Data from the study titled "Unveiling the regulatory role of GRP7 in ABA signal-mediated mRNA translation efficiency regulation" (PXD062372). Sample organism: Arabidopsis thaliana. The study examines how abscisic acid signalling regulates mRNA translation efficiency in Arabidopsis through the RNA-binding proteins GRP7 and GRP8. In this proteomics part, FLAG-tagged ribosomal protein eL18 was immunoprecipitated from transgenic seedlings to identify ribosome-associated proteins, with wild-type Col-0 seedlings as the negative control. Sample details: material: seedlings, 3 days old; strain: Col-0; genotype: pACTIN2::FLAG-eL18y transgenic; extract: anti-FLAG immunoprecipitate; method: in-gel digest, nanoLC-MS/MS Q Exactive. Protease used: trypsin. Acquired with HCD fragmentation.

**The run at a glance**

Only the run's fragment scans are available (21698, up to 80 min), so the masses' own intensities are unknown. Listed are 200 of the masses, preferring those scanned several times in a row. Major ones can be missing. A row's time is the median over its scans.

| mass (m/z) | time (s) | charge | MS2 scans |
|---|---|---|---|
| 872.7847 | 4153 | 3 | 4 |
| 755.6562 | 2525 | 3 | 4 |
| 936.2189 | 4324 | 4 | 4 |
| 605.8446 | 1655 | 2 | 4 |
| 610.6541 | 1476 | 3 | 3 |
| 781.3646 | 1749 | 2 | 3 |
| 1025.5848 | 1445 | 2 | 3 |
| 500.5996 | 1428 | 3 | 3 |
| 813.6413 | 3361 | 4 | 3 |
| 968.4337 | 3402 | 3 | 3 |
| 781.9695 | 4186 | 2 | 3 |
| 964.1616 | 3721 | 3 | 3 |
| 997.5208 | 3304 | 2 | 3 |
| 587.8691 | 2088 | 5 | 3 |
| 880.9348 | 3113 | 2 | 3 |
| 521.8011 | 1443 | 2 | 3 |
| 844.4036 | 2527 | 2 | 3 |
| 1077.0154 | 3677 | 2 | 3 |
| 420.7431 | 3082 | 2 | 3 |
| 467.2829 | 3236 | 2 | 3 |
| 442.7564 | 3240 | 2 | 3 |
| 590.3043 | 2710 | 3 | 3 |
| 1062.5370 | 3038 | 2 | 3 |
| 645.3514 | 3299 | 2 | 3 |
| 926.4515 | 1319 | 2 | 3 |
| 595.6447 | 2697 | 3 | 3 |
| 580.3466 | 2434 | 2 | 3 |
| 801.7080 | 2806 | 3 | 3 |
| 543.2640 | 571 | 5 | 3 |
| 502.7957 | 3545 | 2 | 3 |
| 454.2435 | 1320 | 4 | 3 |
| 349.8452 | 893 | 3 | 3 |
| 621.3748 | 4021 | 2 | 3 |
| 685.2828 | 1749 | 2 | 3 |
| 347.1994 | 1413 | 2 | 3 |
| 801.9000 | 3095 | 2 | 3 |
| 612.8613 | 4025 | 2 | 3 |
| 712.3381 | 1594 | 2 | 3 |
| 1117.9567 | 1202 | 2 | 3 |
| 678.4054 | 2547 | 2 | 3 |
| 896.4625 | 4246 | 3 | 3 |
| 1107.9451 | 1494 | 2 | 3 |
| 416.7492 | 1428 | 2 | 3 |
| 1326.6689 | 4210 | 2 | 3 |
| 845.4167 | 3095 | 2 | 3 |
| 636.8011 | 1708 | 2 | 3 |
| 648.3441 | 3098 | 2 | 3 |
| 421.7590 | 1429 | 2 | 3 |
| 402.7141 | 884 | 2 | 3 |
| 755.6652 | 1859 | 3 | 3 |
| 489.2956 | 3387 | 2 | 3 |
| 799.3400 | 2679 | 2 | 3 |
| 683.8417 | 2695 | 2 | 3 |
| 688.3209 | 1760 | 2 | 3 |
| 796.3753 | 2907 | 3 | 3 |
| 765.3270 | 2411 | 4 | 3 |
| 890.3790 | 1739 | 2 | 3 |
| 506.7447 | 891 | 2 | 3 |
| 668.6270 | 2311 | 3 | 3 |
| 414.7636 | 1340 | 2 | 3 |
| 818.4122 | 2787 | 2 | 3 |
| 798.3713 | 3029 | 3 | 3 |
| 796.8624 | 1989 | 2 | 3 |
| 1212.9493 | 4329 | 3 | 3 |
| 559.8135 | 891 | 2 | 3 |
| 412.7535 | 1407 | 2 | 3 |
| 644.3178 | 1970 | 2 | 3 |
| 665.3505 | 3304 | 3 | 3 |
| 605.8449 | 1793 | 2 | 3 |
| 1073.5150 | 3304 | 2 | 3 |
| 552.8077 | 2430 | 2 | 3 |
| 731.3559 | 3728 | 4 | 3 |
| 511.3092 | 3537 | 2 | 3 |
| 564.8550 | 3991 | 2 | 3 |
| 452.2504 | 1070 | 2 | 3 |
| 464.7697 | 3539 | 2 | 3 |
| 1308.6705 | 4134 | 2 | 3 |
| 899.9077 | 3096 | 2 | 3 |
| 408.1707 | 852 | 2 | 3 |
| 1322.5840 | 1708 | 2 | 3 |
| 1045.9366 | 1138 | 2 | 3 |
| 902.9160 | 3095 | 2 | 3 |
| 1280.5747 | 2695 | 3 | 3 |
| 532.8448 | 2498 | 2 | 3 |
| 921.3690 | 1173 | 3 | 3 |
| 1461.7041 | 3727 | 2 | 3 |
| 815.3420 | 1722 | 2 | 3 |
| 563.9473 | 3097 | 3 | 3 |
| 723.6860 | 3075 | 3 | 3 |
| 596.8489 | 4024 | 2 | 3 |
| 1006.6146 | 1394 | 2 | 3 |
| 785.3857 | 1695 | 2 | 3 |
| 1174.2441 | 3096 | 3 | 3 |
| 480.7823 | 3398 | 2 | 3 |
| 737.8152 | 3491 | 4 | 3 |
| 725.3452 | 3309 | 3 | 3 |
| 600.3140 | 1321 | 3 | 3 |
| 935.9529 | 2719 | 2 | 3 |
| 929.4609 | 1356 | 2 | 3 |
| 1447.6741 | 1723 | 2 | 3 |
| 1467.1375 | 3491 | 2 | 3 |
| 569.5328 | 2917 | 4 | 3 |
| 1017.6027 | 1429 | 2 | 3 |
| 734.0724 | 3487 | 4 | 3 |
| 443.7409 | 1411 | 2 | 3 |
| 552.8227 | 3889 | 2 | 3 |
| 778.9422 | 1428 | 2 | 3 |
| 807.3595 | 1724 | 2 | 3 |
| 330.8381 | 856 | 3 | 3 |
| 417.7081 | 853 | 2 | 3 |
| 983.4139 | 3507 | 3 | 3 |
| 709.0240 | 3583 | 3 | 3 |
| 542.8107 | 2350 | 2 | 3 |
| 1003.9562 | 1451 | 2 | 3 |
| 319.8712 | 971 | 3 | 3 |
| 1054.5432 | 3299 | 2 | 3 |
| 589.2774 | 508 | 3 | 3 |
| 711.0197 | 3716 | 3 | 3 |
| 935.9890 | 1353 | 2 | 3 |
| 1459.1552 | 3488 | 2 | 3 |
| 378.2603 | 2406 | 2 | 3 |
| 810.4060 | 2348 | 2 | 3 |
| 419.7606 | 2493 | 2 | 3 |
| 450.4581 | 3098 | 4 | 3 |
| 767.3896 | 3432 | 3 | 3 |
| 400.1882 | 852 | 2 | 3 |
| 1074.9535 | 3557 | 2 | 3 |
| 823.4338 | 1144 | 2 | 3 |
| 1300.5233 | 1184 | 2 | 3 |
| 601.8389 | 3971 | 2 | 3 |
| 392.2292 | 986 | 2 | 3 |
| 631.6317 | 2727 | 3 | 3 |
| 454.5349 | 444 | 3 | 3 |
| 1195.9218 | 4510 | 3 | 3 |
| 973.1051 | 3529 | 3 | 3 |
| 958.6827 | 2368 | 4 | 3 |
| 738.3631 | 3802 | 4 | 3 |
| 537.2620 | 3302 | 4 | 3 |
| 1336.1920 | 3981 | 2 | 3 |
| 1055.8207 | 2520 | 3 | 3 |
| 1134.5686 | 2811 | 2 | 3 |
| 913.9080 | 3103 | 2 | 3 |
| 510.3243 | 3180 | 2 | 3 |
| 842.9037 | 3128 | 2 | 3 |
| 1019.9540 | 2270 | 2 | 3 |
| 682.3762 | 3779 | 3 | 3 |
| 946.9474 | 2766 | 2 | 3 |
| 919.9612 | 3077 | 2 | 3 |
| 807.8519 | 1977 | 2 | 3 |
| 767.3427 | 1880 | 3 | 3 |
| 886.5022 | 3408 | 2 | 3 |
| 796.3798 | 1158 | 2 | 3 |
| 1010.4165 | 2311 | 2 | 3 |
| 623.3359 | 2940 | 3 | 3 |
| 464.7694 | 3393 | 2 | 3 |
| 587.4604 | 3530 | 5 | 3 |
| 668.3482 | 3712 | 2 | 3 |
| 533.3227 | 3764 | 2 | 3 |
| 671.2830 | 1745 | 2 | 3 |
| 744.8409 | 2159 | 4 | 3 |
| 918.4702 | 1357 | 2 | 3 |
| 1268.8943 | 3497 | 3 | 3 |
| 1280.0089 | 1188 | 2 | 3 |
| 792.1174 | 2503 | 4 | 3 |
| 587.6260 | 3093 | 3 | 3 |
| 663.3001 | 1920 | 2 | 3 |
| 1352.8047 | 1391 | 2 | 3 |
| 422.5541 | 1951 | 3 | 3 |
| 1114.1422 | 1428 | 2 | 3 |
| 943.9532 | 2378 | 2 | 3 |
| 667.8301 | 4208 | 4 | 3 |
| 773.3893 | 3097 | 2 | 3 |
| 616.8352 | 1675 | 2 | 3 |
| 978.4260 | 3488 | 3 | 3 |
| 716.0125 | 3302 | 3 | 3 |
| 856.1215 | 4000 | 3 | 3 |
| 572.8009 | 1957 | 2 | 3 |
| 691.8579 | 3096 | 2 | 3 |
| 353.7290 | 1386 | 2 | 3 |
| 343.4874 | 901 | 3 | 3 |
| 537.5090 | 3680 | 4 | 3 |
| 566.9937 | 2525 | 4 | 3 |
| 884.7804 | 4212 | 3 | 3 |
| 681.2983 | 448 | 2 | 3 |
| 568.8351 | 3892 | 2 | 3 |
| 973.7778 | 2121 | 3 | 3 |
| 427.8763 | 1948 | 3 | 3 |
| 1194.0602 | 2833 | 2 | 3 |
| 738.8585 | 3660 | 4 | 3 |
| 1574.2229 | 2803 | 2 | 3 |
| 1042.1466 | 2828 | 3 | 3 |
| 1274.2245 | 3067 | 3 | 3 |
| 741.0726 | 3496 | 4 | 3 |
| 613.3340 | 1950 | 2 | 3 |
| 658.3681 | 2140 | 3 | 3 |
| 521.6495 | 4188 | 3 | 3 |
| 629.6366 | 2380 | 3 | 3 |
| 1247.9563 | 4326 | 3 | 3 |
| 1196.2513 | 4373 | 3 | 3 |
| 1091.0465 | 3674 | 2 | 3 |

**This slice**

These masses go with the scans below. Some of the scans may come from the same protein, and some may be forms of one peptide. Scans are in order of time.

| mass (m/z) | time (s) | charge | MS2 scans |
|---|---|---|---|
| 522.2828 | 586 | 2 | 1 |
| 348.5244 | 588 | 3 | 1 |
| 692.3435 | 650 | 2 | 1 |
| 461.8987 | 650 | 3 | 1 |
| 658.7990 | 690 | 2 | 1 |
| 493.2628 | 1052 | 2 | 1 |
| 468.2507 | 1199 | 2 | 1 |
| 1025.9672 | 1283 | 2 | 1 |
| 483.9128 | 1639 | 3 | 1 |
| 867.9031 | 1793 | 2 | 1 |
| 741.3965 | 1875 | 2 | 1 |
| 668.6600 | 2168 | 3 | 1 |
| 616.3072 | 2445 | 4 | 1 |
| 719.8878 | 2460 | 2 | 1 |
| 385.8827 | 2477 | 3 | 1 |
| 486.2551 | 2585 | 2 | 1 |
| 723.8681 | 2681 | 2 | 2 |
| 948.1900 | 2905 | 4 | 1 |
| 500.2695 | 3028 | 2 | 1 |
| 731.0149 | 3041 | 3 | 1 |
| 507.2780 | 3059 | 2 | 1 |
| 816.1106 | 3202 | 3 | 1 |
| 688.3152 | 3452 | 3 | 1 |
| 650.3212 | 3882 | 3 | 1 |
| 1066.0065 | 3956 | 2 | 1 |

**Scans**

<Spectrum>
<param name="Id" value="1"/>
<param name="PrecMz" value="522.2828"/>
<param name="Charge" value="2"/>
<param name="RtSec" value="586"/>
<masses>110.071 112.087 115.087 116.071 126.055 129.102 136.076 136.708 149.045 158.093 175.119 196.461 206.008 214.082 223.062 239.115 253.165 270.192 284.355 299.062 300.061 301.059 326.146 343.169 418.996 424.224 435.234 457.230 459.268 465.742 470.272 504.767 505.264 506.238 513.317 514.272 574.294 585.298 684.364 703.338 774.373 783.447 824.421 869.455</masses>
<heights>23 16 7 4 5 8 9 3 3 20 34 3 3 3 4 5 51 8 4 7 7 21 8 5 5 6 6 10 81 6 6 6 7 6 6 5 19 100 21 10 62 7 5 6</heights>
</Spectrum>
Proposed sequence: LRAEDVQGR (0.99)
Labelled peaks: {"Imm-R-NH3": 112.087, "y(1)-NH3": 158.093, "y(1)": 175.119, "b(2)-NH3": 253.165, "b(2)": 270.192, "y(3)-NH3": 343.169, "y(8)-NH3^2": 457.230, "y(4)": 459.268, "y(8)^2": 465.742, "b(4)": 470.272, "y(5)": 574.294, "b(5)": 585.298, "b(6)": 684.364, "y(6)": 703.338, "y(7)": 774.373, "b(8)": 869.455}

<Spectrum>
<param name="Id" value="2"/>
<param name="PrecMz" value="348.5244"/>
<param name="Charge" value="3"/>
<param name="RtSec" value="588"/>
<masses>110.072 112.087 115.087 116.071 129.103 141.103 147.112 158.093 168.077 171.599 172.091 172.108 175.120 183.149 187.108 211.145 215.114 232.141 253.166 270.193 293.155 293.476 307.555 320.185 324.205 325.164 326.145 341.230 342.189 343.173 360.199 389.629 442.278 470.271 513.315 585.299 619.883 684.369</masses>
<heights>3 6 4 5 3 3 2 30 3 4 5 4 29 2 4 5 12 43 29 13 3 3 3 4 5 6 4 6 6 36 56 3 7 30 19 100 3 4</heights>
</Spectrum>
Same neutral mass as scan 1, at another charge and at about the same time. Shared peaks include scan 1's b(2), b(4), b(5), b(6) and y(1).
Proposed sequence: LRAEDVQGR (0.99)
Labelled peaks: {"Imm-R-NH3": 112.087, "y(1)-NH3": 158.093, "y(3)-NH3^2": 172.091, "y(1)": 175.120, "y(2)-NH3": 215.114, "y(2)": 232.141, "b(2)-NH3": 253.166, "b(2)": 270.193, "b(5)^2": 293.155, "b(3)-NH3": 324.205, "b(3)": 341.230, "y(3)-H2O": 342.189, "y(3)-NH3": 343.173, "y(3)": 360.199, "a(4)": 442.278, "b(4)": 470.271, "b(5)": 585.299, "b(6)": 684.369}

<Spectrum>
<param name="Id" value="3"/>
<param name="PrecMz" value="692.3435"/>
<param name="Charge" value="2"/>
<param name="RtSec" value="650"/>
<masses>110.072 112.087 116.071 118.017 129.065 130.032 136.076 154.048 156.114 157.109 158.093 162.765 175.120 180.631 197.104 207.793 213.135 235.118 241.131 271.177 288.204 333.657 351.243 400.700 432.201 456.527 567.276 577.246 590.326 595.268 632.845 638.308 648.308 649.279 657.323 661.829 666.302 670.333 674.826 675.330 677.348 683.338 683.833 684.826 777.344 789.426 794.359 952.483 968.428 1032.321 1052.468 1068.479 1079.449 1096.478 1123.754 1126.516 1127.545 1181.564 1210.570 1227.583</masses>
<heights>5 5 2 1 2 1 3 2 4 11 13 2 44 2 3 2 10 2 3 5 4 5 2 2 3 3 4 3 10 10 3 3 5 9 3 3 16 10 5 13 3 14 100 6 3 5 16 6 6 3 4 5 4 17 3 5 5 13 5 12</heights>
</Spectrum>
Proposed sequence: RTC(+71.04)YAQSSQIR (0.90)
Labelled peaks: {"Imm-R-NH3": 112.087, "Imm-Y": 136.076, "y(1)-H2O": 157.109, "y(1)-NH3": 158.093, "y(1)": 175.120, "b(2)-NH3": 241.131, "y(2)-NH3": 271.177, "y(2)": 288.204, "b(5)^2": 333.657, "b(3)": 432.201, "b(4)-H2O": 577.246, "y(5)": 590.326, "b(4)": 595.268, "a(5)": 638.308, "b(5)-NH3": 649.279, "b(5)": 666.302, "p-H2O^2": 683.338, "p-NH3^2": 683.833, "b(6)-NH3": 777.344, "y(7)": 789.426, "b(6)": 794.359, "y(8)": 952.483, "b(8)": 968.428, "b(9)-NH3": 1079.449, "b(9)": 1096.478, "y(9)": 1126.516, "y(10)-NH3": 1210.570, "y(10)": 1227.583}

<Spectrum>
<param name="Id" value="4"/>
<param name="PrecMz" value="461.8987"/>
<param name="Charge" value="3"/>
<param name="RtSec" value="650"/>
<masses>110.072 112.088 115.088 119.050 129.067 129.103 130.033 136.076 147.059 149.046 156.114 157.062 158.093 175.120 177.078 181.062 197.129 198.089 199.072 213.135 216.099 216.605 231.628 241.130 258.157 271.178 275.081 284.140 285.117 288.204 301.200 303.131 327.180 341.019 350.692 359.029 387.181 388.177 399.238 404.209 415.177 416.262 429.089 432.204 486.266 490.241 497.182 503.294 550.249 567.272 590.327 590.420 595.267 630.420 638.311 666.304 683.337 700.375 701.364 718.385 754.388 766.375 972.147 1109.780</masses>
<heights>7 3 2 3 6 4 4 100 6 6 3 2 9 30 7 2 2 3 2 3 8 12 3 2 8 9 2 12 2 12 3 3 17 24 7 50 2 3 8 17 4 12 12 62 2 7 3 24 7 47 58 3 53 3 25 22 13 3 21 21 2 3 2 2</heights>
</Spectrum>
Same neutral mass as scan 3, at another charge and at about the same time. Shared peaks include scan 3's b(3), b(4), b(5), y(1), y(2) and y(5).
Proposed sequence: RTC(+71.04)YAQSSQIR (0.90)
Labelled peaks: {"Imm-R-NH3": 112.088, "Imm-Y": 136.076, "y(1)-NH3": 158.093, "y(1)": 175.120, "int(QS-H2O)": 198.089, "int(QS)": 216.099, "b(3)^2": 216.605, "b(2)-NH3": 241.130, "b(2)": 258.157, "y(2)-NH3": 271.178, "int(QSS-H2O)": 285.117, "y(2)": 288.204, "int(QSS)": 303.131, "y(6)-H2O^2": 350.692, "y(3)-NH3": 399.238, "a(3)": 404.209, "b(3)-NH3": 415.177, "y(3)": 416.262, "b(3)": 432.204, "y(4)-NH3": 486.266, "y(4)": 503.294, "a(4)": 567.272, "y(5)": 590.327, "b(4)": 595.267, "a(5)": 638.311, "b(5)": 666.304, "y(6)-H2O": 700.375, "y(6)-NH3": 701.364, "y(6)": 718.385}

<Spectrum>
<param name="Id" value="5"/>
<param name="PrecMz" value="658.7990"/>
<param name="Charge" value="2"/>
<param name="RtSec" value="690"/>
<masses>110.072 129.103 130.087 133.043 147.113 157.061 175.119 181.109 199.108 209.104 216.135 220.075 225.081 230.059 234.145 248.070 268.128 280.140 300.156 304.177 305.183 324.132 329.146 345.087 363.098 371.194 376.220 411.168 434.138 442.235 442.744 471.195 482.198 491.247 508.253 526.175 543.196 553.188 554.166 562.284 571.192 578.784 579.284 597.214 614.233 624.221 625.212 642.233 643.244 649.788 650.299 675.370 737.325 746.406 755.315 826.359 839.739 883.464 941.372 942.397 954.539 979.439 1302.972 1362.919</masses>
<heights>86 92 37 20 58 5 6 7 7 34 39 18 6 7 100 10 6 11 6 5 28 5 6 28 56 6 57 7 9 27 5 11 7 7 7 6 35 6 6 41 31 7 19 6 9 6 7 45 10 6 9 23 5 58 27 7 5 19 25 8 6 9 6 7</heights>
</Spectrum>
Proposed sequence: C(+57.02)SDAHAIADAASK (0.99)
Labelled peaks: {"Imm-H": 110.072, "y(1)-H2O": 129.103, "y(1)-NH3": 130.087, "a(1)": 133.043, "y(1)": 147.113, "int(AH-CO)": 181.109, "int(AH)": 209.104, "y(2)-H2O": 216.135, "a(2)": 220.075, "b(2)-H2O": 230.059, "y(2)": 234.145, "b(2)": 248.070, "int(AHA)": 280.140, "int(IAD)": 300.156, "y(3)": 305.183, "int(DAH)": 324.132, "int(ADAA)": 329.146, "b(3)-H2O": 345.087, "b(3)": 363.098, "int(AIAD)": 371.194, "y(4)": 376.220, "b(4)": 434.138, "y(9)^2": 442.235, "b(9)^2": 471.195, "y(5)": 491.247, "a(5)": 543.196, "b(5)-H2O": 553.188, "y(6)": 562.284, "b(5)": 571.192, "y(12)^2": 578.784, "a(6)": 614.233, "b(6)-H2O": 624.221, "b(6)": 642.233, "p-H2O^2": 649.788, "y(7)": 675.370, "y(8)": 746.406, "b(7)": 755.315, "b(8)": 826.359, "y(9)": 883.464, "b(9)": 941.372}

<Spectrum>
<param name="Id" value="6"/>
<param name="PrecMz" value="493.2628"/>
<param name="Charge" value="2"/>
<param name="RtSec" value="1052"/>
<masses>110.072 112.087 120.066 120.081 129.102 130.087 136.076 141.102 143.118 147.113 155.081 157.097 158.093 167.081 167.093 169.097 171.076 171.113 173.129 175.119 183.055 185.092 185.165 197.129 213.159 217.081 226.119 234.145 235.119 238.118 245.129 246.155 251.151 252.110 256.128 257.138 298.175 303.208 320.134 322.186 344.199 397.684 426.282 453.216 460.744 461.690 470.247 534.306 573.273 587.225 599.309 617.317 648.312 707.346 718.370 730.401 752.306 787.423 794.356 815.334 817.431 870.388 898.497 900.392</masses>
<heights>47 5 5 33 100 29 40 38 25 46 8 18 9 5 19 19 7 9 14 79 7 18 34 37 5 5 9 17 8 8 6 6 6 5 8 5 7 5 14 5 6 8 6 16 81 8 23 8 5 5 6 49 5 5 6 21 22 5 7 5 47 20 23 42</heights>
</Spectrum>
Proposed sequence: APSIFTH(+57.02)R (0.75); else none of these (0.25)
Labelled peaks: {"Imm-H": 110.072, "Imm-R-NH3": 112.087, "Imm-F": 120.081, "a(2)": 141.102, "y(1)-NH3": 158.093, "b(2)": 169.097, "y(1)": 175.119, "b(3)-H2O": 238.118, "b(3)": 256.128, "int(PSI)": 298.175, "y(3)-NH3": 453.216, "y(3)": 470.247, "y(4)-H2O": 599.309, "y(4)": 617.317, "y(5)": 730.401, "y(6)": 817.431}

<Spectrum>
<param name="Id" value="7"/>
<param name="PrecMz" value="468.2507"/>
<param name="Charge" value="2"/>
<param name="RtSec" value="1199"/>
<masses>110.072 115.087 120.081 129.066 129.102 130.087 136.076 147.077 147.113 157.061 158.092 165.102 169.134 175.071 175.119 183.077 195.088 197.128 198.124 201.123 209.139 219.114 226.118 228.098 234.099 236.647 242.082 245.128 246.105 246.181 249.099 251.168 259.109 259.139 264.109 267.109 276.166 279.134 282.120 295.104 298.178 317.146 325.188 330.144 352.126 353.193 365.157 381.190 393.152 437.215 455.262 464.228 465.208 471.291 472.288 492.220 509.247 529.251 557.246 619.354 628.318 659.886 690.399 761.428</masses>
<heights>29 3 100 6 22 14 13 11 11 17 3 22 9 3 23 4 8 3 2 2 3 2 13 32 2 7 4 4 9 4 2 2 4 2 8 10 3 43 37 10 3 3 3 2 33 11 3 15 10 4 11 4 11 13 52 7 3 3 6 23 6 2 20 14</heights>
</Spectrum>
Proposed sequence: SSAAFPVTR (0.99)
Labelled peaks: {"Imm-F": 120.081, "a(2)": 147.077, "b(2)-H2O": 157.061, "y(1)-NH3": 158.092, "int(PV-CO)": 169.134, "b(2)": 175.071, "y(1)": 175.119, "int(PV)": 197.128, "int(VT)": 201.123, "int(AF)": 219.114, "b(3)-H2O": 228.098, "y(4)^2": 236.647, "int(FP)": 245.128, "b(3)": 246.105, "y(2)-NH3": 259.139, "y(2)": 276.166, "int(PVT)": 298.178, "b(4)": 317.146, "y(4)-NH3": 455.262, "y(4)": 472.288, "y(5)": 619.354, "y(6)": 690.399, "y(7)": 761.428}

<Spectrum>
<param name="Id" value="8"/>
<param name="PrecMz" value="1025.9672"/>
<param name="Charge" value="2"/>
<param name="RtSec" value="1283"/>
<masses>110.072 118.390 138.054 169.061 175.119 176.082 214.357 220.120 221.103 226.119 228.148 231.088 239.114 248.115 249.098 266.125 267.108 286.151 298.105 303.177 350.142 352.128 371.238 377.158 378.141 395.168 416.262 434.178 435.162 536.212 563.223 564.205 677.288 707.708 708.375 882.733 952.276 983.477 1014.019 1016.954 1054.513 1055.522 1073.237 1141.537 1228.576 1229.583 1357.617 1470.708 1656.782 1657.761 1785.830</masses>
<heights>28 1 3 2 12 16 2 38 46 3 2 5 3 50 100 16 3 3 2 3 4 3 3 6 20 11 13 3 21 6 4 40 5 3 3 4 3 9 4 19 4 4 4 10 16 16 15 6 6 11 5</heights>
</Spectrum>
Proposed sequence: QHEGELESSASSTYELQR (0.99)
Labelled peaks: {"Imm-H": 110.072, "y(1)": 175.119, "int(HE-CO)": 239.114, "b(2)-H2O": 248.115, "b(2)-NH3": 249.098, "b(2)": 266.125, "int(HE)": 267.108, "y(2)-NH3": 286.151, "y(2)": 303.177, "b(3)-H2O": 377.158, "b(3)-NH3": 378.141, "b(3)": 395.168, "y(3)": 416.262, "b(4)-H2O": 434.178, "b(4)-NH3": 435.162, "b(5)-H2O": 563.223, "b(5)-NH3": 564.205, "b(6)-NH3": 677.288, "y(5)": 708.375, "y(8)": 983.477, "p-H2O^2": 1016.954, "y(9)": 1054.513, "y(9) M+1": 1055.522, "y(10)": 1141.537, "y(11)": 1228.576, "y(11) M+1": 1229.583, "y(12)": 1357.617, "y(13)": 1470.708, "y(15)": 1656.782, "y(16)": 1785.830}

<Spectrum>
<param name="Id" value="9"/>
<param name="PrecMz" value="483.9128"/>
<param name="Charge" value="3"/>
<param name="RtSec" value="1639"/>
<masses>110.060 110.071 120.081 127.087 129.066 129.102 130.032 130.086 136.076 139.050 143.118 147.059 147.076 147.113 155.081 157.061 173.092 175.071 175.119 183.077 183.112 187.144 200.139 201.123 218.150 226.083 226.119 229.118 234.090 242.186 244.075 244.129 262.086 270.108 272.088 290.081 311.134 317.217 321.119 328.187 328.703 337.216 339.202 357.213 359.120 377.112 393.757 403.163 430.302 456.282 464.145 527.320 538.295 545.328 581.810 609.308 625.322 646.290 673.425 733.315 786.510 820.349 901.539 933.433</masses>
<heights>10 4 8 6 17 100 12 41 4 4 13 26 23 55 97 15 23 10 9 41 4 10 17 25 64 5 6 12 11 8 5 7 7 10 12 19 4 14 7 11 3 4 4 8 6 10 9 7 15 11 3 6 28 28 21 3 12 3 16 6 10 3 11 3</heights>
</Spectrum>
Proposed sequence: EASSC(+71.04)DLKDLVAK (0.90)
Labelled peaks: {"y(1)-H2O": 129.102, "y(1)-NH3": 130.086, "int(SS-CO)": 147.076, "y(1)": 147.113, "int(SS-H2O)": 157.061, "a(2)": 173.092, "int(SS)": 175.071, "b(2)-H2O": 183.077, "y(2)-H2O": 200.139, "y(2)-NH3": 201.123, "y(2)": 218.150, "int(DL)": 229.118, "int(SC(+71.04)-CO)": 234.090, "int(LK)": 242.186, "int(SC(+71.04)-H2O)": 244.075, "int(KD)": 244.129, "int(SC(+71.04))": 262.086, "b(3)-H2O": 270.108, "int(C(+71.04)D)": 290.081, "y(3)": 317.217, "int(DLV)": 328.187, "y(6)-NH3^2": 328.703, "y(6)^2": 337.216, "int(DLK)": 357.213, "int(SC(+71.04)D)": 377.112, "y(7)^2": 393.757, "int(C(+71.04)DL)": 403.163, "y(4)": 430.302, "int(KDLV)": 456.282, "int(SSC(+71.04)D)": 464.145, "y(5)-H2O": 527.320, "y(9)^2": 538.295, "y(5)": 545.328, "y(10)^2": 581.810, "y(11)^2": 625.322, "y(6)": 673.425, "y(7)": 786.510, "y(8)": 901.539}

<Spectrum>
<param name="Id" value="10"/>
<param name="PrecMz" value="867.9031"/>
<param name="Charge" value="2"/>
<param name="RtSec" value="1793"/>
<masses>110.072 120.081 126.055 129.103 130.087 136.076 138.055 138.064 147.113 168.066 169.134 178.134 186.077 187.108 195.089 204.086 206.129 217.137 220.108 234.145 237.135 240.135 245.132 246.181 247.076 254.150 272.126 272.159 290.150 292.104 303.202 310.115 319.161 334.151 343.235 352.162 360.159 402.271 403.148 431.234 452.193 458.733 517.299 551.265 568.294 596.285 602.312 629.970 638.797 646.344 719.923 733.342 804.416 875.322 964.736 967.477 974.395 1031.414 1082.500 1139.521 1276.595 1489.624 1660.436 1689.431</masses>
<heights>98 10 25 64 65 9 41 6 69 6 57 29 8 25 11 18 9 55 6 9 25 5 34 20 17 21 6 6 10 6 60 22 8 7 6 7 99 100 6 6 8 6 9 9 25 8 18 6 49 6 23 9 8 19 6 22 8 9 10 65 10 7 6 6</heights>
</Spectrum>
Proposed sequence: LMDVHGDYSAEDVGVK (0.99)
Labelled peaks: {"Imm-H": 110.072, "y(1)-H2O": 129.103, "y(1)-NH3": 130.087, "Imm-Y": 136.076, "y(1)": 147.113, "int(HG)": 195.089, "a(2)": 217.137, "int(VH)": 237.135, "b(2)": 245.132, "y(2)": 246.181, "int(MD)": 247.076, "int(DVG)": 272.126, "y(3)": 303.202, "int(HGD)": 310.115, "int(DVH)": 352.162, "b(3)": 360.159, "y(4)": 402.271, "int(SAED)": 403.148, "y(5)": 517.299, "a(5)": 568.294, "b(5)": 596.285, "y(12)^2": 638.797, "y(6)": 646.344, "y(8)": 804.416, "y(9)": 967.477, "y(10)": 1082.500, "y(11)": 1139.521, "b(14)": 1489.624}

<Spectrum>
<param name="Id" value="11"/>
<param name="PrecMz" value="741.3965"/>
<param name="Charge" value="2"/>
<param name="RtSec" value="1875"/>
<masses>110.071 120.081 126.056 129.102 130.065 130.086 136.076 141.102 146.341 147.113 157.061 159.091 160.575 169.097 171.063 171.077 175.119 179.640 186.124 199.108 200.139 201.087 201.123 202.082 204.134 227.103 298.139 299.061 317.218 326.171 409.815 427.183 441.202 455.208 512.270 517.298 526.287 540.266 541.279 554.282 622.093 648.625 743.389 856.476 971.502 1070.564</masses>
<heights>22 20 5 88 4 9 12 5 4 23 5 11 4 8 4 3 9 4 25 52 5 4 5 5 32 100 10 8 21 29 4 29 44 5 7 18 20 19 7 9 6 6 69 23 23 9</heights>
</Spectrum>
Proposed sequence: GKPEVDLPEAEIGK (0.99)
Labelled peaks: {"y(1)-H2O": 129.102, "y(1)-NH3": 130.086, "y(1)": 147.113, "b(2)-NH3": 169.097, "b(2)": 186.124, "y(2)": 204.134, "int(PEA)": 298.139, "y(3)": 317.218, "int(PEV)": 326.171, "int(PEAE)": 427.183, "y(5)": 517.298, "int(PEAEI)": 540.266, "int(PEVDL)": 554.282, "y(7)": 743.389, "y(8)": 856.476, "y(9)": 971.502, "y(10)": 1070.564}

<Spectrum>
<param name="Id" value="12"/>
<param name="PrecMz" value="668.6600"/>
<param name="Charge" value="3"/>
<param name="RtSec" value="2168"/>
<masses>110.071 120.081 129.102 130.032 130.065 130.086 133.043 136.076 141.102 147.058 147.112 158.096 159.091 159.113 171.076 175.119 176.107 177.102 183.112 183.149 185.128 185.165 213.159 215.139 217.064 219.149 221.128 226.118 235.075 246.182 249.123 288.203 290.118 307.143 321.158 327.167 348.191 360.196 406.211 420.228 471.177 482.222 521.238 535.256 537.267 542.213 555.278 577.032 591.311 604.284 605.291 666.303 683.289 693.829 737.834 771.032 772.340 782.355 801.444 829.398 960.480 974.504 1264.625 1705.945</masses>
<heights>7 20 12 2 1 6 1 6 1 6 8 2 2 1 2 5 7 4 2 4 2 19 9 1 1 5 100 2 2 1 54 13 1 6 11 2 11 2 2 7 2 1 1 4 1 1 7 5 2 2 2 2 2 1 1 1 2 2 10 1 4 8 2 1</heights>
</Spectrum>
Proposed sequence: TFVIASNC(+57.02)HPQTIDVC(+71.04)K (0.90)
Labelled peaks: {"Imm-H": 110.071, "Imm-F": 120.081, "y(1)-H2O": 129.102, "y(1)-NH3": 130.086, "Imm-C(cam)": 133.043, "y(1)": 147.112, "int(IA)": 185.128, "int(VI-CO)": 185.165, "int(VI)": 213.159, "int(TI)": 215.139, "a(2)": 221.128, "int(PQ)": 226.118, "b(2)": 249.123, "y(2)": 321.158, "int(PQT)": 327.167, "b(3)": 348.191, "y(3)": 420.228, "y(4)": 535.256, "int(PQTID)": 555.278, "y(8)": 974.504}

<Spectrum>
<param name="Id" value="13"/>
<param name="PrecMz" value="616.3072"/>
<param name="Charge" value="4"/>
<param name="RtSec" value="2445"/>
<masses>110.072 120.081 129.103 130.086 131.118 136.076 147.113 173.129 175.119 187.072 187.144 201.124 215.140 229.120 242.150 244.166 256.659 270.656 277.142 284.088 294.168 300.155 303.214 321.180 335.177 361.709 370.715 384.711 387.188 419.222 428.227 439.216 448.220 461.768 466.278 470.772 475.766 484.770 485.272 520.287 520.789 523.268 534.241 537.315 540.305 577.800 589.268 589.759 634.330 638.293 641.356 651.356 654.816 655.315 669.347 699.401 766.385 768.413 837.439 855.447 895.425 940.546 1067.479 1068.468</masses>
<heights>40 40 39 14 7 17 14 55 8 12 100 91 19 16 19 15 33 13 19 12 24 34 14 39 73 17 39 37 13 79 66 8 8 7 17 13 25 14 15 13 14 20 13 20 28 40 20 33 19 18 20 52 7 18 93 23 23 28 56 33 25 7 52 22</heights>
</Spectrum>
Proposed sequence: HRVFEVSLADLQGDEDNAYRK (0.99)
Labelled peaks: {"Imm-H": 110.072, "Imm-F": 120.081, "y(1)-H2O": 129.103, "y(1)-NH3": 130.086, "Imm-Y": 136.076, "y(1)": 147.113, "int(SL-CO)": 173.129, "int(AD)": 187.072, "int(SL)": 201.124, "int(EV)": 229.120, "int(LQ)": 242.150, "b(4)^2": 270.656, "b(2)-NH3": 277.142, "b(2)": 294.168, "int(LAD)": 300.155, "y(2)": 303.214, "b(5)^2": 335.177, "b(6)^2": 384.711, "int(SLAD)": 387.188, "b(7)-H2O^2": 419.222, "b(7)^2": 428.227, "y(7)-H2O^2": 439.216, "y(7)^2": 448.220, "y(3)": 466.278, "b(8)-H2O^2": 475.766, "b(8)^2": 484.770, "b(8)^2 M+1": 485.272, "b(9)^2": 520.287, "b(9)^2 M+1": 520.789, "b(14)^3": 523.268, "y(9)^2": 534.241, "y(4)": 537.315, "b(4)": 540.305, "b(10)^2": 577.800, "y(10)-H2O^2": 589.268, "y(10)-NH3^2": 589.759, "y(5)-NH3": 634.330, "a(5)": 641.356, "y(5)": 651.356, "y(11)^2": 654.816, "b(5)": 669.347, "y(6)": 766.385, "b(6)": 768.413, "b(7)-H2O": 837.439, "b(7)": 855.447, "y(7)": 895.425, "y(9)": 1067.479}

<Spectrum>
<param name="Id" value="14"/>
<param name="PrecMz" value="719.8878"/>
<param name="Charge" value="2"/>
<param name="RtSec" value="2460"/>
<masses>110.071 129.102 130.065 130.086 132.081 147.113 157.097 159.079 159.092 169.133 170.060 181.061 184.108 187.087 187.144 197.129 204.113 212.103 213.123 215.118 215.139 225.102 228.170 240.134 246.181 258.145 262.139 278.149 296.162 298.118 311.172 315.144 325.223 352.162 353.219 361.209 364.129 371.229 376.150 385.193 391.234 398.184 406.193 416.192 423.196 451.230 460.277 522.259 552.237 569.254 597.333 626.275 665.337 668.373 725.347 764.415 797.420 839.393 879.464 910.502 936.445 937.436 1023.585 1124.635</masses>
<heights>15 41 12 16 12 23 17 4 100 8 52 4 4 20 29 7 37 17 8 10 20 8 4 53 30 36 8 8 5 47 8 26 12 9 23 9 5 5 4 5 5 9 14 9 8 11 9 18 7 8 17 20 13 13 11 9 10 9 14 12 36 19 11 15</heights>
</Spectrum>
Proposed sequence: WQTLIEAHVDVK (0.99)
Labelled peaks: {"Imm-H": 110.071, "y(1)-H2O": 129.102, "y(1)-NH3": 130.086, "y(1)": 147.113, "Imm-W": 159.092, "y(2)-H2O": 228.170, "y(2)": 246.181, "b(2)-NH3": 298.118, "b(2)": 315.144, "int(HVD)": 352.162, "y(3)": 361.209, "b(3)-H2O": 398.184, "b(3)": 416.192, "int(AHVD)": 423.196, "int(IEAH)": 451.230, "y(4)": 460.277, "y(5)": 597.333, "y(6)": 668.373, "y(7)": 797.420, "y(8)": 910.502, "y(9)": 1023.585, "y(10)": 1124.635}

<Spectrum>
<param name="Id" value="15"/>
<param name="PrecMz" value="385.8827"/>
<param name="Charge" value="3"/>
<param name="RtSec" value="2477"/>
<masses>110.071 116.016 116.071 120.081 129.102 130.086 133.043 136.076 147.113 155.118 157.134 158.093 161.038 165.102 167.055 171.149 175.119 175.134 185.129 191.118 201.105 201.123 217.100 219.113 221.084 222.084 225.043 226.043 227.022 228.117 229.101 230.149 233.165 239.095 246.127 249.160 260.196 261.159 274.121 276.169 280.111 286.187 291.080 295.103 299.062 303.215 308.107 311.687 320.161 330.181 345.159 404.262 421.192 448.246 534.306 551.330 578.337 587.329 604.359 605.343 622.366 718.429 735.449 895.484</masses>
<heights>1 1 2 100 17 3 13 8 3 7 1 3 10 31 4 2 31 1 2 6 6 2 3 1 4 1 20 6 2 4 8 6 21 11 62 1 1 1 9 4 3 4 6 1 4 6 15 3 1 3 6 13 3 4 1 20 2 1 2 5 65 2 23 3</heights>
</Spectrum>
Proposed sequence: LFC(+57.02)IAFTKR (0.99)
Labelled peaks: {"Imm-F": 120.081, "Imm-C(cam)": 133.043, "int(IA-CO)": 157.134, "y(1)-NH3": 158.093, "y(1)": 175.119, "int(IA)": 185.129, "int(AF-CO)": 191.118, "int(AF)": 219.113, "int(TK)": 230.149, "a(2)": 233.165, "int(C(+57.02)I-CO)": 246.127, "b(2)": 261.159, "int(C(+57.02)I)": 274.121, "y(4)^2": 276.169, "int(FC(+57.02)-CO)": 280.111, "y(2)-NH3": 286.187, "y(2)": 303.215, "int(FC(+57.02))": 308.107, "y(5)^2": 311.687, "int(AFT)": 320.161, "int(C(+57.02)IA)": 345.159, "y(3)": 404.262, "b(3)": 421.192, "y(7)^2": 448.246, "y(4)-NH3": 534.306, "y(4)": 551.330, "y(5)-H2O": 604.359, "y(5)-NH3": 605.343, "y(5)": 622.366, "y(6)-NH3": 718.429, "y(6)": 735.449, "y(7)": 895.484}

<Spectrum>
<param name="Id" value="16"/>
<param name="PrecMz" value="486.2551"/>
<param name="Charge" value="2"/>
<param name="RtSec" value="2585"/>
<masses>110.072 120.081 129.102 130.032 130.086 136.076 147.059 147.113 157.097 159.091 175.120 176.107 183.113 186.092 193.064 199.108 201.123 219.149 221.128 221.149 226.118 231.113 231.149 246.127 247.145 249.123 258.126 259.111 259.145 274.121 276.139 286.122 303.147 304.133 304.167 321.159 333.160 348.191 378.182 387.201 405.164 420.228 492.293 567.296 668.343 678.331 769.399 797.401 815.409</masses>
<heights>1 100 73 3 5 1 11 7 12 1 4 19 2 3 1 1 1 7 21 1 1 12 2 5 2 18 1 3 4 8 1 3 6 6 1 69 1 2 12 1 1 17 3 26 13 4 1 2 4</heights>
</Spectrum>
Proposed sequence: GVFTFVC(+71.04)K (0.90)
Labelled peaks: {"Imm-F": 120.081, "a(2)": 129.102, "y(1)-NH3": 130.086, "y(1)": 147.113, "b(2)": 157.097, "int(VF-CO)": 219.149, "int(FT-CO)": 221.128, "int(FT-H2O)": 231.113, "int(VC(+71.04)-CO)": 246.127, "int(VF)": 247.145, "int(FT)": 249.123, "int(VC(+71.04))": 274.121, "y(2)-H2O": 303.147, "y(2)-NH3": 304.133, "b(3)": 304.167, "y(2)": 321.159, "int(VFT)": 348.191, "b(4)-H2O": 387.201, "y(3)": 420.228, "y(4)": 567.296, "y(5)": 668.343, "y(6)-H2O": 797.401, "y(6)": 815.409}

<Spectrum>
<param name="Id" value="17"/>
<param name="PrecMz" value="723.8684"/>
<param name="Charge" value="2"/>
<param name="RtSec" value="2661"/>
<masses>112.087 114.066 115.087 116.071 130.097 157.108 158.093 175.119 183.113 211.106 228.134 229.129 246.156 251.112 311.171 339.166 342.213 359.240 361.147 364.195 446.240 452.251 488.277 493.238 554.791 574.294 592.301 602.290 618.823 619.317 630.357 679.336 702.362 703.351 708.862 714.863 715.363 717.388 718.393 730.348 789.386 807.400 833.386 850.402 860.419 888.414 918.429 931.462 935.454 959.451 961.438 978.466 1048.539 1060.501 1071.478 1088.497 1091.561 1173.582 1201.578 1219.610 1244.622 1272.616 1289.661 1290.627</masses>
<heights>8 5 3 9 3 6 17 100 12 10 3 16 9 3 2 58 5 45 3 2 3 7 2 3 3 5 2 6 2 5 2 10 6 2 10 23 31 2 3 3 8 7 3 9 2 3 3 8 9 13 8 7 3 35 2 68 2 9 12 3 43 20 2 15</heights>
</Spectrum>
Proposed sequence: RVAD(+57.02)DNSVSVTAR (0.20); else RVADD(+57.02)NSVSVTAR (0.05); else none of these (0.75)
Positional isomers that this scan does not fully resolve.
Labelled peaks, taking the likeliest candidate: {"Imm-R-NH3": 112.087, "y(1)-H2O": 157.108, "y(1)-NH3": 158.093, "y(1)": 175.119, "y(2)-NH3": 229.129, "y(2)": 246.156, "p-H2O^2": 714.863, "p-H2O^2 M+1": 715.363, "a(11)": 1173.582, "b(11)": 1201.578, "a(12)": 1244.622, "b(12)": 1272.616, "y(12)": 1290.627}

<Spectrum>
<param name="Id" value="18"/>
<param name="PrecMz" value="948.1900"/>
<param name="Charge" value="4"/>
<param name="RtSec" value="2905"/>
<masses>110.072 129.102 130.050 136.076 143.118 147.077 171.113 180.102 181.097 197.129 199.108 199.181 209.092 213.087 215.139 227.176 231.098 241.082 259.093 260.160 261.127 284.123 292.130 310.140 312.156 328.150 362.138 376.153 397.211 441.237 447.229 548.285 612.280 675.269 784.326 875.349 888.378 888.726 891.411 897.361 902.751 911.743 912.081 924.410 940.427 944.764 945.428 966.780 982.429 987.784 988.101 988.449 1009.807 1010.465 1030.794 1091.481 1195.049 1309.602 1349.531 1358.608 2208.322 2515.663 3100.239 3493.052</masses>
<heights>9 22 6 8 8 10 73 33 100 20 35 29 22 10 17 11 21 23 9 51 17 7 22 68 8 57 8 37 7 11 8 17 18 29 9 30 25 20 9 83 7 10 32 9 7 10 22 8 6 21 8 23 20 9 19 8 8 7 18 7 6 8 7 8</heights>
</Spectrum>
Proposed sequence: LM(+15.99)DVHGDYSAEDVGVKVDRPADEM(+15.99)AVEEPTEIIGA (0.90)
Labelled peaks: {"Imm-H": 110.072, "Imm-Y": 136.076, "y(2)": 147.077, "b(2)-CH4SO": 197.129, "y(3)": 260.160, "b(2)": 261.127, "int(PAD)": 284.123, "int(EPT-H2O)": 310.140, "b(3)-CH4SO": 312.156, "int(EPT)": 328.150, "int(M(+15.99)DV)": 362.138, "b(3)": 376.153, "int(PTEI)": 441.237, "b(5)-CH4SO": 548.285, "b(5)": 612.280, "b(12)^2": 675.269, "b(7)": 784.326, "b(25)^3": 911.743, "b(25)^3 M+1": 912.081, "b(26)^3": 944.764, "b(27)^3": 987.784, "b(28)^3": 1030.794, "b(12)": 1349.531, "b(25)-NH3^2": 1358.608}

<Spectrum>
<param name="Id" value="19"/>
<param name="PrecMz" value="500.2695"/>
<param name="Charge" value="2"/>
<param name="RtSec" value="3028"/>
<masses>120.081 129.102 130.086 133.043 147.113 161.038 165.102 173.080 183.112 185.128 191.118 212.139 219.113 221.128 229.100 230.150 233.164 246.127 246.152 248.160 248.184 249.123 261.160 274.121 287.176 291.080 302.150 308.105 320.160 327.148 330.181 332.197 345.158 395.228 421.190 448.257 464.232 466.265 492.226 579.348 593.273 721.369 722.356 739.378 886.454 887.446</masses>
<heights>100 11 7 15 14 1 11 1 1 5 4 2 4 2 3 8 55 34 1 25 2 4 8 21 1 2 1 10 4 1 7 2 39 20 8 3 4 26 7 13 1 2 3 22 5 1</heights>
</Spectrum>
Relative to scan 15, the neutral mass is about 156.10 Da lighter. Recurring here: that scan's b(2) and b(3). Shifted by that mass: scan 15's y(2) to 147.113 (y(1) here), y(3) to 248.160 (y(2) here), y(4) to 395.228 (y(3) here), y(5) to 466.265 (y(4) here), y(6) to 579.348 (y(5) here).
Proposed sequence: LFC(+57.02)IAFTK (0.99)
Labelled peaks: {"Imm-F": 120.081, "y(1)-H2O": 129.102, "y(1)-NH3": 130.086, "Imm-C(cam)": 133.043, "y(1)": 147.113, "int(IA)": 185.128, "int(AF-CO)": 191.118, "int(AF)": 219.113, "int(FT-CO)": 221.128, "y(2)-H2O": 230.150, "a(2)": 233.164, "int(C(+57.02)I-CO)": 246.127, "y(2)": 248.160, "int(FT)": 249.123, "b(2)": 261.160, "int(C(+57.02)I)": 274.121, "int(AFT-H2O)": 302.150, "int(FC(+57.02))": 308.105, "int(AFT)": 320.160, "int(IAF)": 332.197, "int(C(+57.02)IA)": 345.158, "y(3)": 395.228, "b(3)": 421.190, "y(4)-H2O": 448.257, "y(4)": 466.265, "int(FC(+57.02)IA)": 492.226, "y(5)": 579.348, "y(6)-H2O": 721.369, "y(6)-NH3": 722.356, "y(6)": 739.378, "y(7)": 886.454}

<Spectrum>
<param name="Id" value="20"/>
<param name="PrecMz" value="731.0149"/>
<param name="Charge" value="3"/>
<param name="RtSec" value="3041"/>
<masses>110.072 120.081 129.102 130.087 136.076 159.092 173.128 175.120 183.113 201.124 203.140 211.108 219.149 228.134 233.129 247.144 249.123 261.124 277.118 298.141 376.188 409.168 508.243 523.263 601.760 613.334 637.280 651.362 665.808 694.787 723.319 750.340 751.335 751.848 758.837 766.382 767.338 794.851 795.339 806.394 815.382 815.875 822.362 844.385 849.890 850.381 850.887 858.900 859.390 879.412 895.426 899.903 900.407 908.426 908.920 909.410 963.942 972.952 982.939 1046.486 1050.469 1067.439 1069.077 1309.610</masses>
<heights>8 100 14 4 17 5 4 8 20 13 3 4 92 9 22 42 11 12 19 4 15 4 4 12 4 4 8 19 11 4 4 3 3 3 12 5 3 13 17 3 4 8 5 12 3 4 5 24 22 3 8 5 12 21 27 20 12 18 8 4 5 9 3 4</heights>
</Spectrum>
Compared with scan 13, this peptide measures about 271.18 Da lighter. Shared peaks include that scan's y(5), y(6) and y(7).
Proposed sequence: VFEVSLADLQGDEDNAYRK plus a sodium ion in place of a proton (+21.982 Da), site not determined (0.90)
Labelled peaks: {"Imm-F": 120.081, "y(1)-H2O": 129.102, "y(1)-NH3": 130.087, "Imm-Y": 136.076, "int(SL-CO)": 173.128, "int(SL-H2O)": 183.113, "int(SL)": 201.124, "a(2)": 219.149, "b(2)": 247.144, "int(FE-CO)": 249.123, "int(FE)": 277.118, "b(3)": 376.188, "y(5)": 651.362, "y(11)^2": 665.808, "y(12)^2": 723.319, "y(13)^2": 758.837, "y(6)": 766.382, "y(14)^2": 815.382, "y(15)-H2O^2": 849.890, "y(15)-NH3^2": 850.381, "y(15)-NH3^2 M+1": 850.887, "y(15)^2": 858.900, "y(7)": 895.426, "y(16)-NH3^2": 899.903, "y(16)^2": 908.426, "y(17)-H2O^2": 963.942, "y(17)^2": 972.952, "y(18)^2": 1046.486}

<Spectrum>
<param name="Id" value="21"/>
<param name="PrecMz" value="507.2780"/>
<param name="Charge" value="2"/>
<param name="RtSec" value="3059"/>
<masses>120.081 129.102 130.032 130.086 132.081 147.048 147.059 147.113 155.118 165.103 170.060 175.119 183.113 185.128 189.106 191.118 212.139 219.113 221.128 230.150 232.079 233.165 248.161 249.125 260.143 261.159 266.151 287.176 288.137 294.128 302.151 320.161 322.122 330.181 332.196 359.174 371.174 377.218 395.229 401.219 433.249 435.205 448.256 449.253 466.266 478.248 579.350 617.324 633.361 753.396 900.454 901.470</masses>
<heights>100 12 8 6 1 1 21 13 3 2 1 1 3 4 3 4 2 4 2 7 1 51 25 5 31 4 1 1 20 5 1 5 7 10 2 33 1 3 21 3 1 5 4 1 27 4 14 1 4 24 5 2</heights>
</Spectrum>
Relative to scan 19, the neutral mass is about 14.02 Da heavier. The peaks in common include scan 19's b(2), y(1), y(2), y(3), y(4) and y(5). Moved by the same mass: that scan's b(3) to 435.205, y(6) to 753.396.
Proposed sequence: LFC(+71.04)IAFTK (0.90)
Labelled peaks: {"Imm-F": 120.081, "y(1)-H2O": 129.102, "y(1)-NH3": 130.086, "y(1)": 147.113, "int(IA)": 185.128, "int(AF-CO)": 191.118, "int(AF)": 219.113, "int(FT-CO)": 221.128, "y(2)-H2O": 230.150, "a(2)": 233.165, "y(2)": 248.161, "int(FT)": 249.125, "int(C(+71.04)I-CO)": 260.143, "b(2)": 261.159, "int(C(+71.04)I)": 288.137, "int(FC(+71.04)-CO)": 294.128, "int(AFT-H2O)": 302.151, "int(AFT)": 320.161, "int(FC(+71.04))": 322.122, "int(IAF)": 332.196, "int(C(+71.04)IA)": 359.174, "y(3)-H2O": 377.218, "y(3)": 395.229, "b(3)": 435.205, "y(4)-H2O": 448.256, "y(4)": 466.266, "y(5)": 579.350, "y(6)": 753.396}

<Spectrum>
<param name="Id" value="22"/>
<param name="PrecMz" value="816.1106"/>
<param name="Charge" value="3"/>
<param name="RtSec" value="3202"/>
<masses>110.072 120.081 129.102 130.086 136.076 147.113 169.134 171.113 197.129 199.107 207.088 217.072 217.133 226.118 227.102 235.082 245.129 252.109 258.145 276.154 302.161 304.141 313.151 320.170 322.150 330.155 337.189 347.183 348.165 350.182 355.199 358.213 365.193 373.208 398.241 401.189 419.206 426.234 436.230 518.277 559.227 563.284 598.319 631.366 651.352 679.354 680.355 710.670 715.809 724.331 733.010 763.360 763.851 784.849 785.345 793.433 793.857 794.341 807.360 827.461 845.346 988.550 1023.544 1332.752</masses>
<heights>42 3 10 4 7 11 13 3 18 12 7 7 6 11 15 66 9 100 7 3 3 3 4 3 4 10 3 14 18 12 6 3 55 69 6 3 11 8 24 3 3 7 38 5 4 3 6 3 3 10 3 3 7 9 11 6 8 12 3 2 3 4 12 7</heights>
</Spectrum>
Proposed sequence: NHLAPFLPSHPVIPTGGIPQPEK (0.99)
Labelled peaks: {"Imm-H": 110.072, "Imm-F": 120.081, "y(1)-H2O": 129.102, "y(1)-NH3": 130.086, "y(1)": 147.113, "int(PV-CO)": 169.134, "int(GI)": 171.113, "int(PV)": 197.129, "int(PT)": 199.107, "int(PF-CO)": 217.133, "int(PQ)": 226.118, "int(PE)": 227.102, "b(2)-NH3": 235.082, "int(PF)": 245.129, "b(2)": 252.109, "y(2)-H2O": 258.145, "y(2)": 276.154, "int(PSH-H2O)": 304.141, "int(PTGG)": 313.151, "int(PSH)": 322.150, "b(3)-H2O": 347.183, "b(3)-NH3": 348.165, "y(3)-H2O": 355.199, "int(PFL)": 358.213, "b(3)": 365.193, "y(3)": 373.208, "b(4)-NH3": 419.206, "int(PTGGI)": 426.234, "b(4)": 436.230, "y(5)": 598.319, "int(PFLPSH)": 679.354, "b(6)": 680.355, "b(7)": 793.433, "y(10)": 1023.544, "y(13)": 1332.752}

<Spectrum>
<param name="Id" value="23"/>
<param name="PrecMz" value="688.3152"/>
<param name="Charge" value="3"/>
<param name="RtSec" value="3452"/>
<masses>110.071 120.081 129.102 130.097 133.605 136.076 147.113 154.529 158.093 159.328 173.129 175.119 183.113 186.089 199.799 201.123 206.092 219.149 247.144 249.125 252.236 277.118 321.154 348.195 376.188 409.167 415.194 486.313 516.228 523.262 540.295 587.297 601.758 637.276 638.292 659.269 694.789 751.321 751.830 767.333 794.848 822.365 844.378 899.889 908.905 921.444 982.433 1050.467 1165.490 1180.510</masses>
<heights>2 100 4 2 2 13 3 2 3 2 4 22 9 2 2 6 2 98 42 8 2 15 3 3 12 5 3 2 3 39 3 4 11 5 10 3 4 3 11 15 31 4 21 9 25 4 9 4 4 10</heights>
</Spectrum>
Relative to scan 20, this peptide measures about 128.10 Da lighter. Recurring here: scan 20's b(2) and b(3). Moved by the same mass, divided by the ion's charge: scan 20's y(5) to 523.262 (y(4) here), y(6) to 638.292 (y(5) here), y(7) to 767.333 (y(6) here), y(11)^2 to 601.758 (y(10)^2 here), y(12)^2 to 659.269 (y(11)^2 here).
Proposed sequence: VFEVSLADLQGDEDNAYR, carrying a sodium ion in place of a proton (+21.982 Da) at an undetermined site (0.90)
Labelled peaks: {"Imm-F": 120.081, "Imm-Y": 136.076, "y(1)-NH3": 158.093, "int(SL-CO)": 173.129, "y(1)": 175.119, "int(SL-H2O)": 183.113, "int(QG)": 186.089, "int(SL)": 201.123, "a(2)": 219.149, "b(2)": 247.144, "int(FE-CO)": 249.125, "int(FE)": 277.118, "y(2)-NH3": 321.154, "a(3)": 348.195, "b(3)": 376.188, "y(4)": 523.262, "y(10)^2": 601.758, "y(5)": 638.292, "y(11)^2": 659.269, "y(12)^2": 694.789, "y(6)": 767.333, "y(14)^2": 794.848, "y(15)^2": 844.378, "y(16)-H2O^2": 899.889, "y(16)^2": 908.905, "y(17)^2": 982.433}

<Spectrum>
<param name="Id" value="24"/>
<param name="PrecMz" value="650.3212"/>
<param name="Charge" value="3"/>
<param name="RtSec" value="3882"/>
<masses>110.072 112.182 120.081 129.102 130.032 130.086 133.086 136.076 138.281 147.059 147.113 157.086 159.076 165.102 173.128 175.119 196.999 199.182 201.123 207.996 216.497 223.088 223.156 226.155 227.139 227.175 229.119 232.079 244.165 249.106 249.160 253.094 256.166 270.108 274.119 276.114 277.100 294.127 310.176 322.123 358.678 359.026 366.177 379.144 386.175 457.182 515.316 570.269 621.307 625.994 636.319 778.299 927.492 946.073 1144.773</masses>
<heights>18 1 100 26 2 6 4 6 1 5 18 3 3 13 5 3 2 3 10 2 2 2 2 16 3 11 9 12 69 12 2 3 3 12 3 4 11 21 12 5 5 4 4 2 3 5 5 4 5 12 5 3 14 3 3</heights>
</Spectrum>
Proposed sequence: FC(+71.04)GFDHIDSLIDATVPK (0.40); else none of these (0.60)
Labelled peaks: {"Imm-H": 110.072, "Imm-F": 120.081, "y(1)-H2O": 129.102, "y(1)-NH3": 130.086, "y(1)": 147.113, "int(SL-CO)": 173.128, "int(LI-CO)": 199.182, "int(SL)": 201.123, "y(2)-H2O": 226.155, "y(2)-NH3": 227.139, "int(LI)": 227.175, "int(ID)": 229.119, "y(2)": 244.165, "y(5)-H2O^2": 249.160, "int(DH)": 253.094, "a(2)": 294.127, "b(2)": 322.123, "int(DHI)": 366.177, "b(3)": 379.144, "int(GFDH)": 457.182, "y(5)": 515.316, "b(6)": 778.299}

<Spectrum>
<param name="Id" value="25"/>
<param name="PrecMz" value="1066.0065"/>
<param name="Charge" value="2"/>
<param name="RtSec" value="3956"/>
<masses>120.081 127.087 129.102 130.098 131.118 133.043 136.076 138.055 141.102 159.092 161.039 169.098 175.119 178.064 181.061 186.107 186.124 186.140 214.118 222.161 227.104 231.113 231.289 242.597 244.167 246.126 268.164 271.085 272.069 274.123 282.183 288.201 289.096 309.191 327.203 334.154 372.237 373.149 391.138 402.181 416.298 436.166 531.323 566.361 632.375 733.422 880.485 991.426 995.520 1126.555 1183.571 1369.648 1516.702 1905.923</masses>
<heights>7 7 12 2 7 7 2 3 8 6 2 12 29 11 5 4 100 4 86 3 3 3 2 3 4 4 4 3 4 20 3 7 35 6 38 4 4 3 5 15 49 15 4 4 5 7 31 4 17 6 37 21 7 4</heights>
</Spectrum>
Proposed sequence: NVLC(+57.02)QFWGMDFTTDKLR (0.99)
Labelled peaks: {"Imm-F": 120.081, "Imm-C(cam)": 133.043, "Imm-W": 159.092, "y(1)": 175.119, "a(2)": 186.124, "b(2)": 214.118, "int(LC(+57.02)-CO)": 246.126, "int(LC(+57.02))": 274.123, "y(2)": 288.201, "int(C(+57.02)Q)": 289.096, "b(3)-H2O": 309.191, "b(3)": 327.203, "int(FW)": 334.154, "int(LC(+57.02)Q)": 402.181, "y(3)": 416.298, "int(C(+57.02)QF)": 436.166, "y(4)": 531.323, "y(5)": 632.375, "y(6)": 733.422, "y(7)": 880.485, "y(8)": 995.520, "y(9)": 1126.555, "y(10)": 1183.571, "y(11)": 1369.648, "y(12)": 1516.702}

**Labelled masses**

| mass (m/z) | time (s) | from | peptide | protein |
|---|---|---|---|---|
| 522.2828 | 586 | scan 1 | LRAEDVQGR | RPS3AA (or a close relative) |
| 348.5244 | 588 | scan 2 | LRAEDVQGR | RPS3AA (or a close relative) |
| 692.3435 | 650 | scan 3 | RTC(+71.04)YAQSSQIR | RPS3AA (or a close relative) |
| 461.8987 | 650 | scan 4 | RTC(+71.04)YAQSSQIR | RPS3AA (or a close relative) |
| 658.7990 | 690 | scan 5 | C(+57.02)SDAHAIADAASK | GLDP1 |
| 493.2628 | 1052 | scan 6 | APSIFTH(+57.02)R (uncertain) | RPS3AA, if the peptide is right |
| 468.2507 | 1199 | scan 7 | SSAAFPVTR | RBCS-3B |
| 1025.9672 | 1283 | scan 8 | QHEGELESSASSTYELQR | RPP3A |
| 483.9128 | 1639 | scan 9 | EASSC(+71.04)DLKDLVAK | RPS3AA |
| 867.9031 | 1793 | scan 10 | LMDVHGDYSAEDVGVK | RPS3AA |
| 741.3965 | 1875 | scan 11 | GKPEVDLPEAEIGK | At5g26710 |
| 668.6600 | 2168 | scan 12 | TFVIASNC(+57.02)HPQTIDVC(+71.04)K | GLDP1 (or a close relative) |
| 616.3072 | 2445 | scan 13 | HRVFEVSLADLQGDEDNAYRK | RPS3AA |
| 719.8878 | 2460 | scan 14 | WQTLIEAHVDVK | RPS3AA (or a close relative) |
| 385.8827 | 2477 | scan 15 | LFC(+57.02)IAFTKR | RPS3AA |
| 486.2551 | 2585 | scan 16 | GVFTFVC(+71.04)K | RPP3A |
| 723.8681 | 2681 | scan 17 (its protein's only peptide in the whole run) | RVAD(+57.02)DNSVSVTAR (only a guess) | AMY3, if the peptide is right (rests on one peptide) |
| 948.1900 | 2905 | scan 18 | LM(+15.99)DVHGDYSAEDVGVKVDRPADEM(+15.99)AVEEPTEIIGA | RPS3AA |
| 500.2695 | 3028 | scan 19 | LFC(+57.02)IAFTK | RPS3AA |
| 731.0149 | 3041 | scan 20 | VFEVSLADLQGDEDNAYRK plus a sodium ion in place of a proton (+21.982 Da), site not determined | RPS3AA |
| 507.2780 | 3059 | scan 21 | LFC(+71.04)IAFTK | RPS3AA |
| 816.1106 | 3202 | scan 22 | NHLAPFLPSHPVIPTGGIPQPEK | GLDP1 |
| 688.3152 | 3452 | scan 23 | VFEVSLADLQGDEDNAYR with a sodium ion in place of a proton (+21.982 Da); the site is not settled | RPS3AA |
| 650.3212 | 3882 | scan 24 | FC(+71.04)GFDHIDSLIDATVPK (only a guess) | GLDP1, if the peptide is right |
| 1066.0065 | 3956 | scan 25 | NVLC(+57.02)QFWGMDFTTDKLR | RPS3AA |

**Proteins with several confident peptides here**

- Scans 1, 2, 3, 4, 9, 10, 13, 14, 15, 18, 19, 20, 21, 23 and 25: 12 peptides of Small ribosomal subunit protein eS1z (RPS3AA, Q9CAV0). These scans cover residues 63-83, 86-111, 117-128, 137-145, 152-162, 175-187 and 228-262 of its 262 residues. 3 of the peptides could also come from a close relative. Scan 6 may belong here too.
- Scans 5, 12 and 22: 3 peptides of Glycine dehydrogenase (decarboxylating) 1, mitochondrial (GLDP1, Q94B78). These scans cover residues 238-254, 463-475 and 794-816 of its 1037 residues. 1 of the peptides could also come from a close relative. Scan 24 may belong here too.
- Scans 8 and 16: 2 peptides of Large ribosomal subunit protein P3z (RPP3A, Q9SVZ6). These scans cover residues 2-9 and 19-36 of its 119 residues.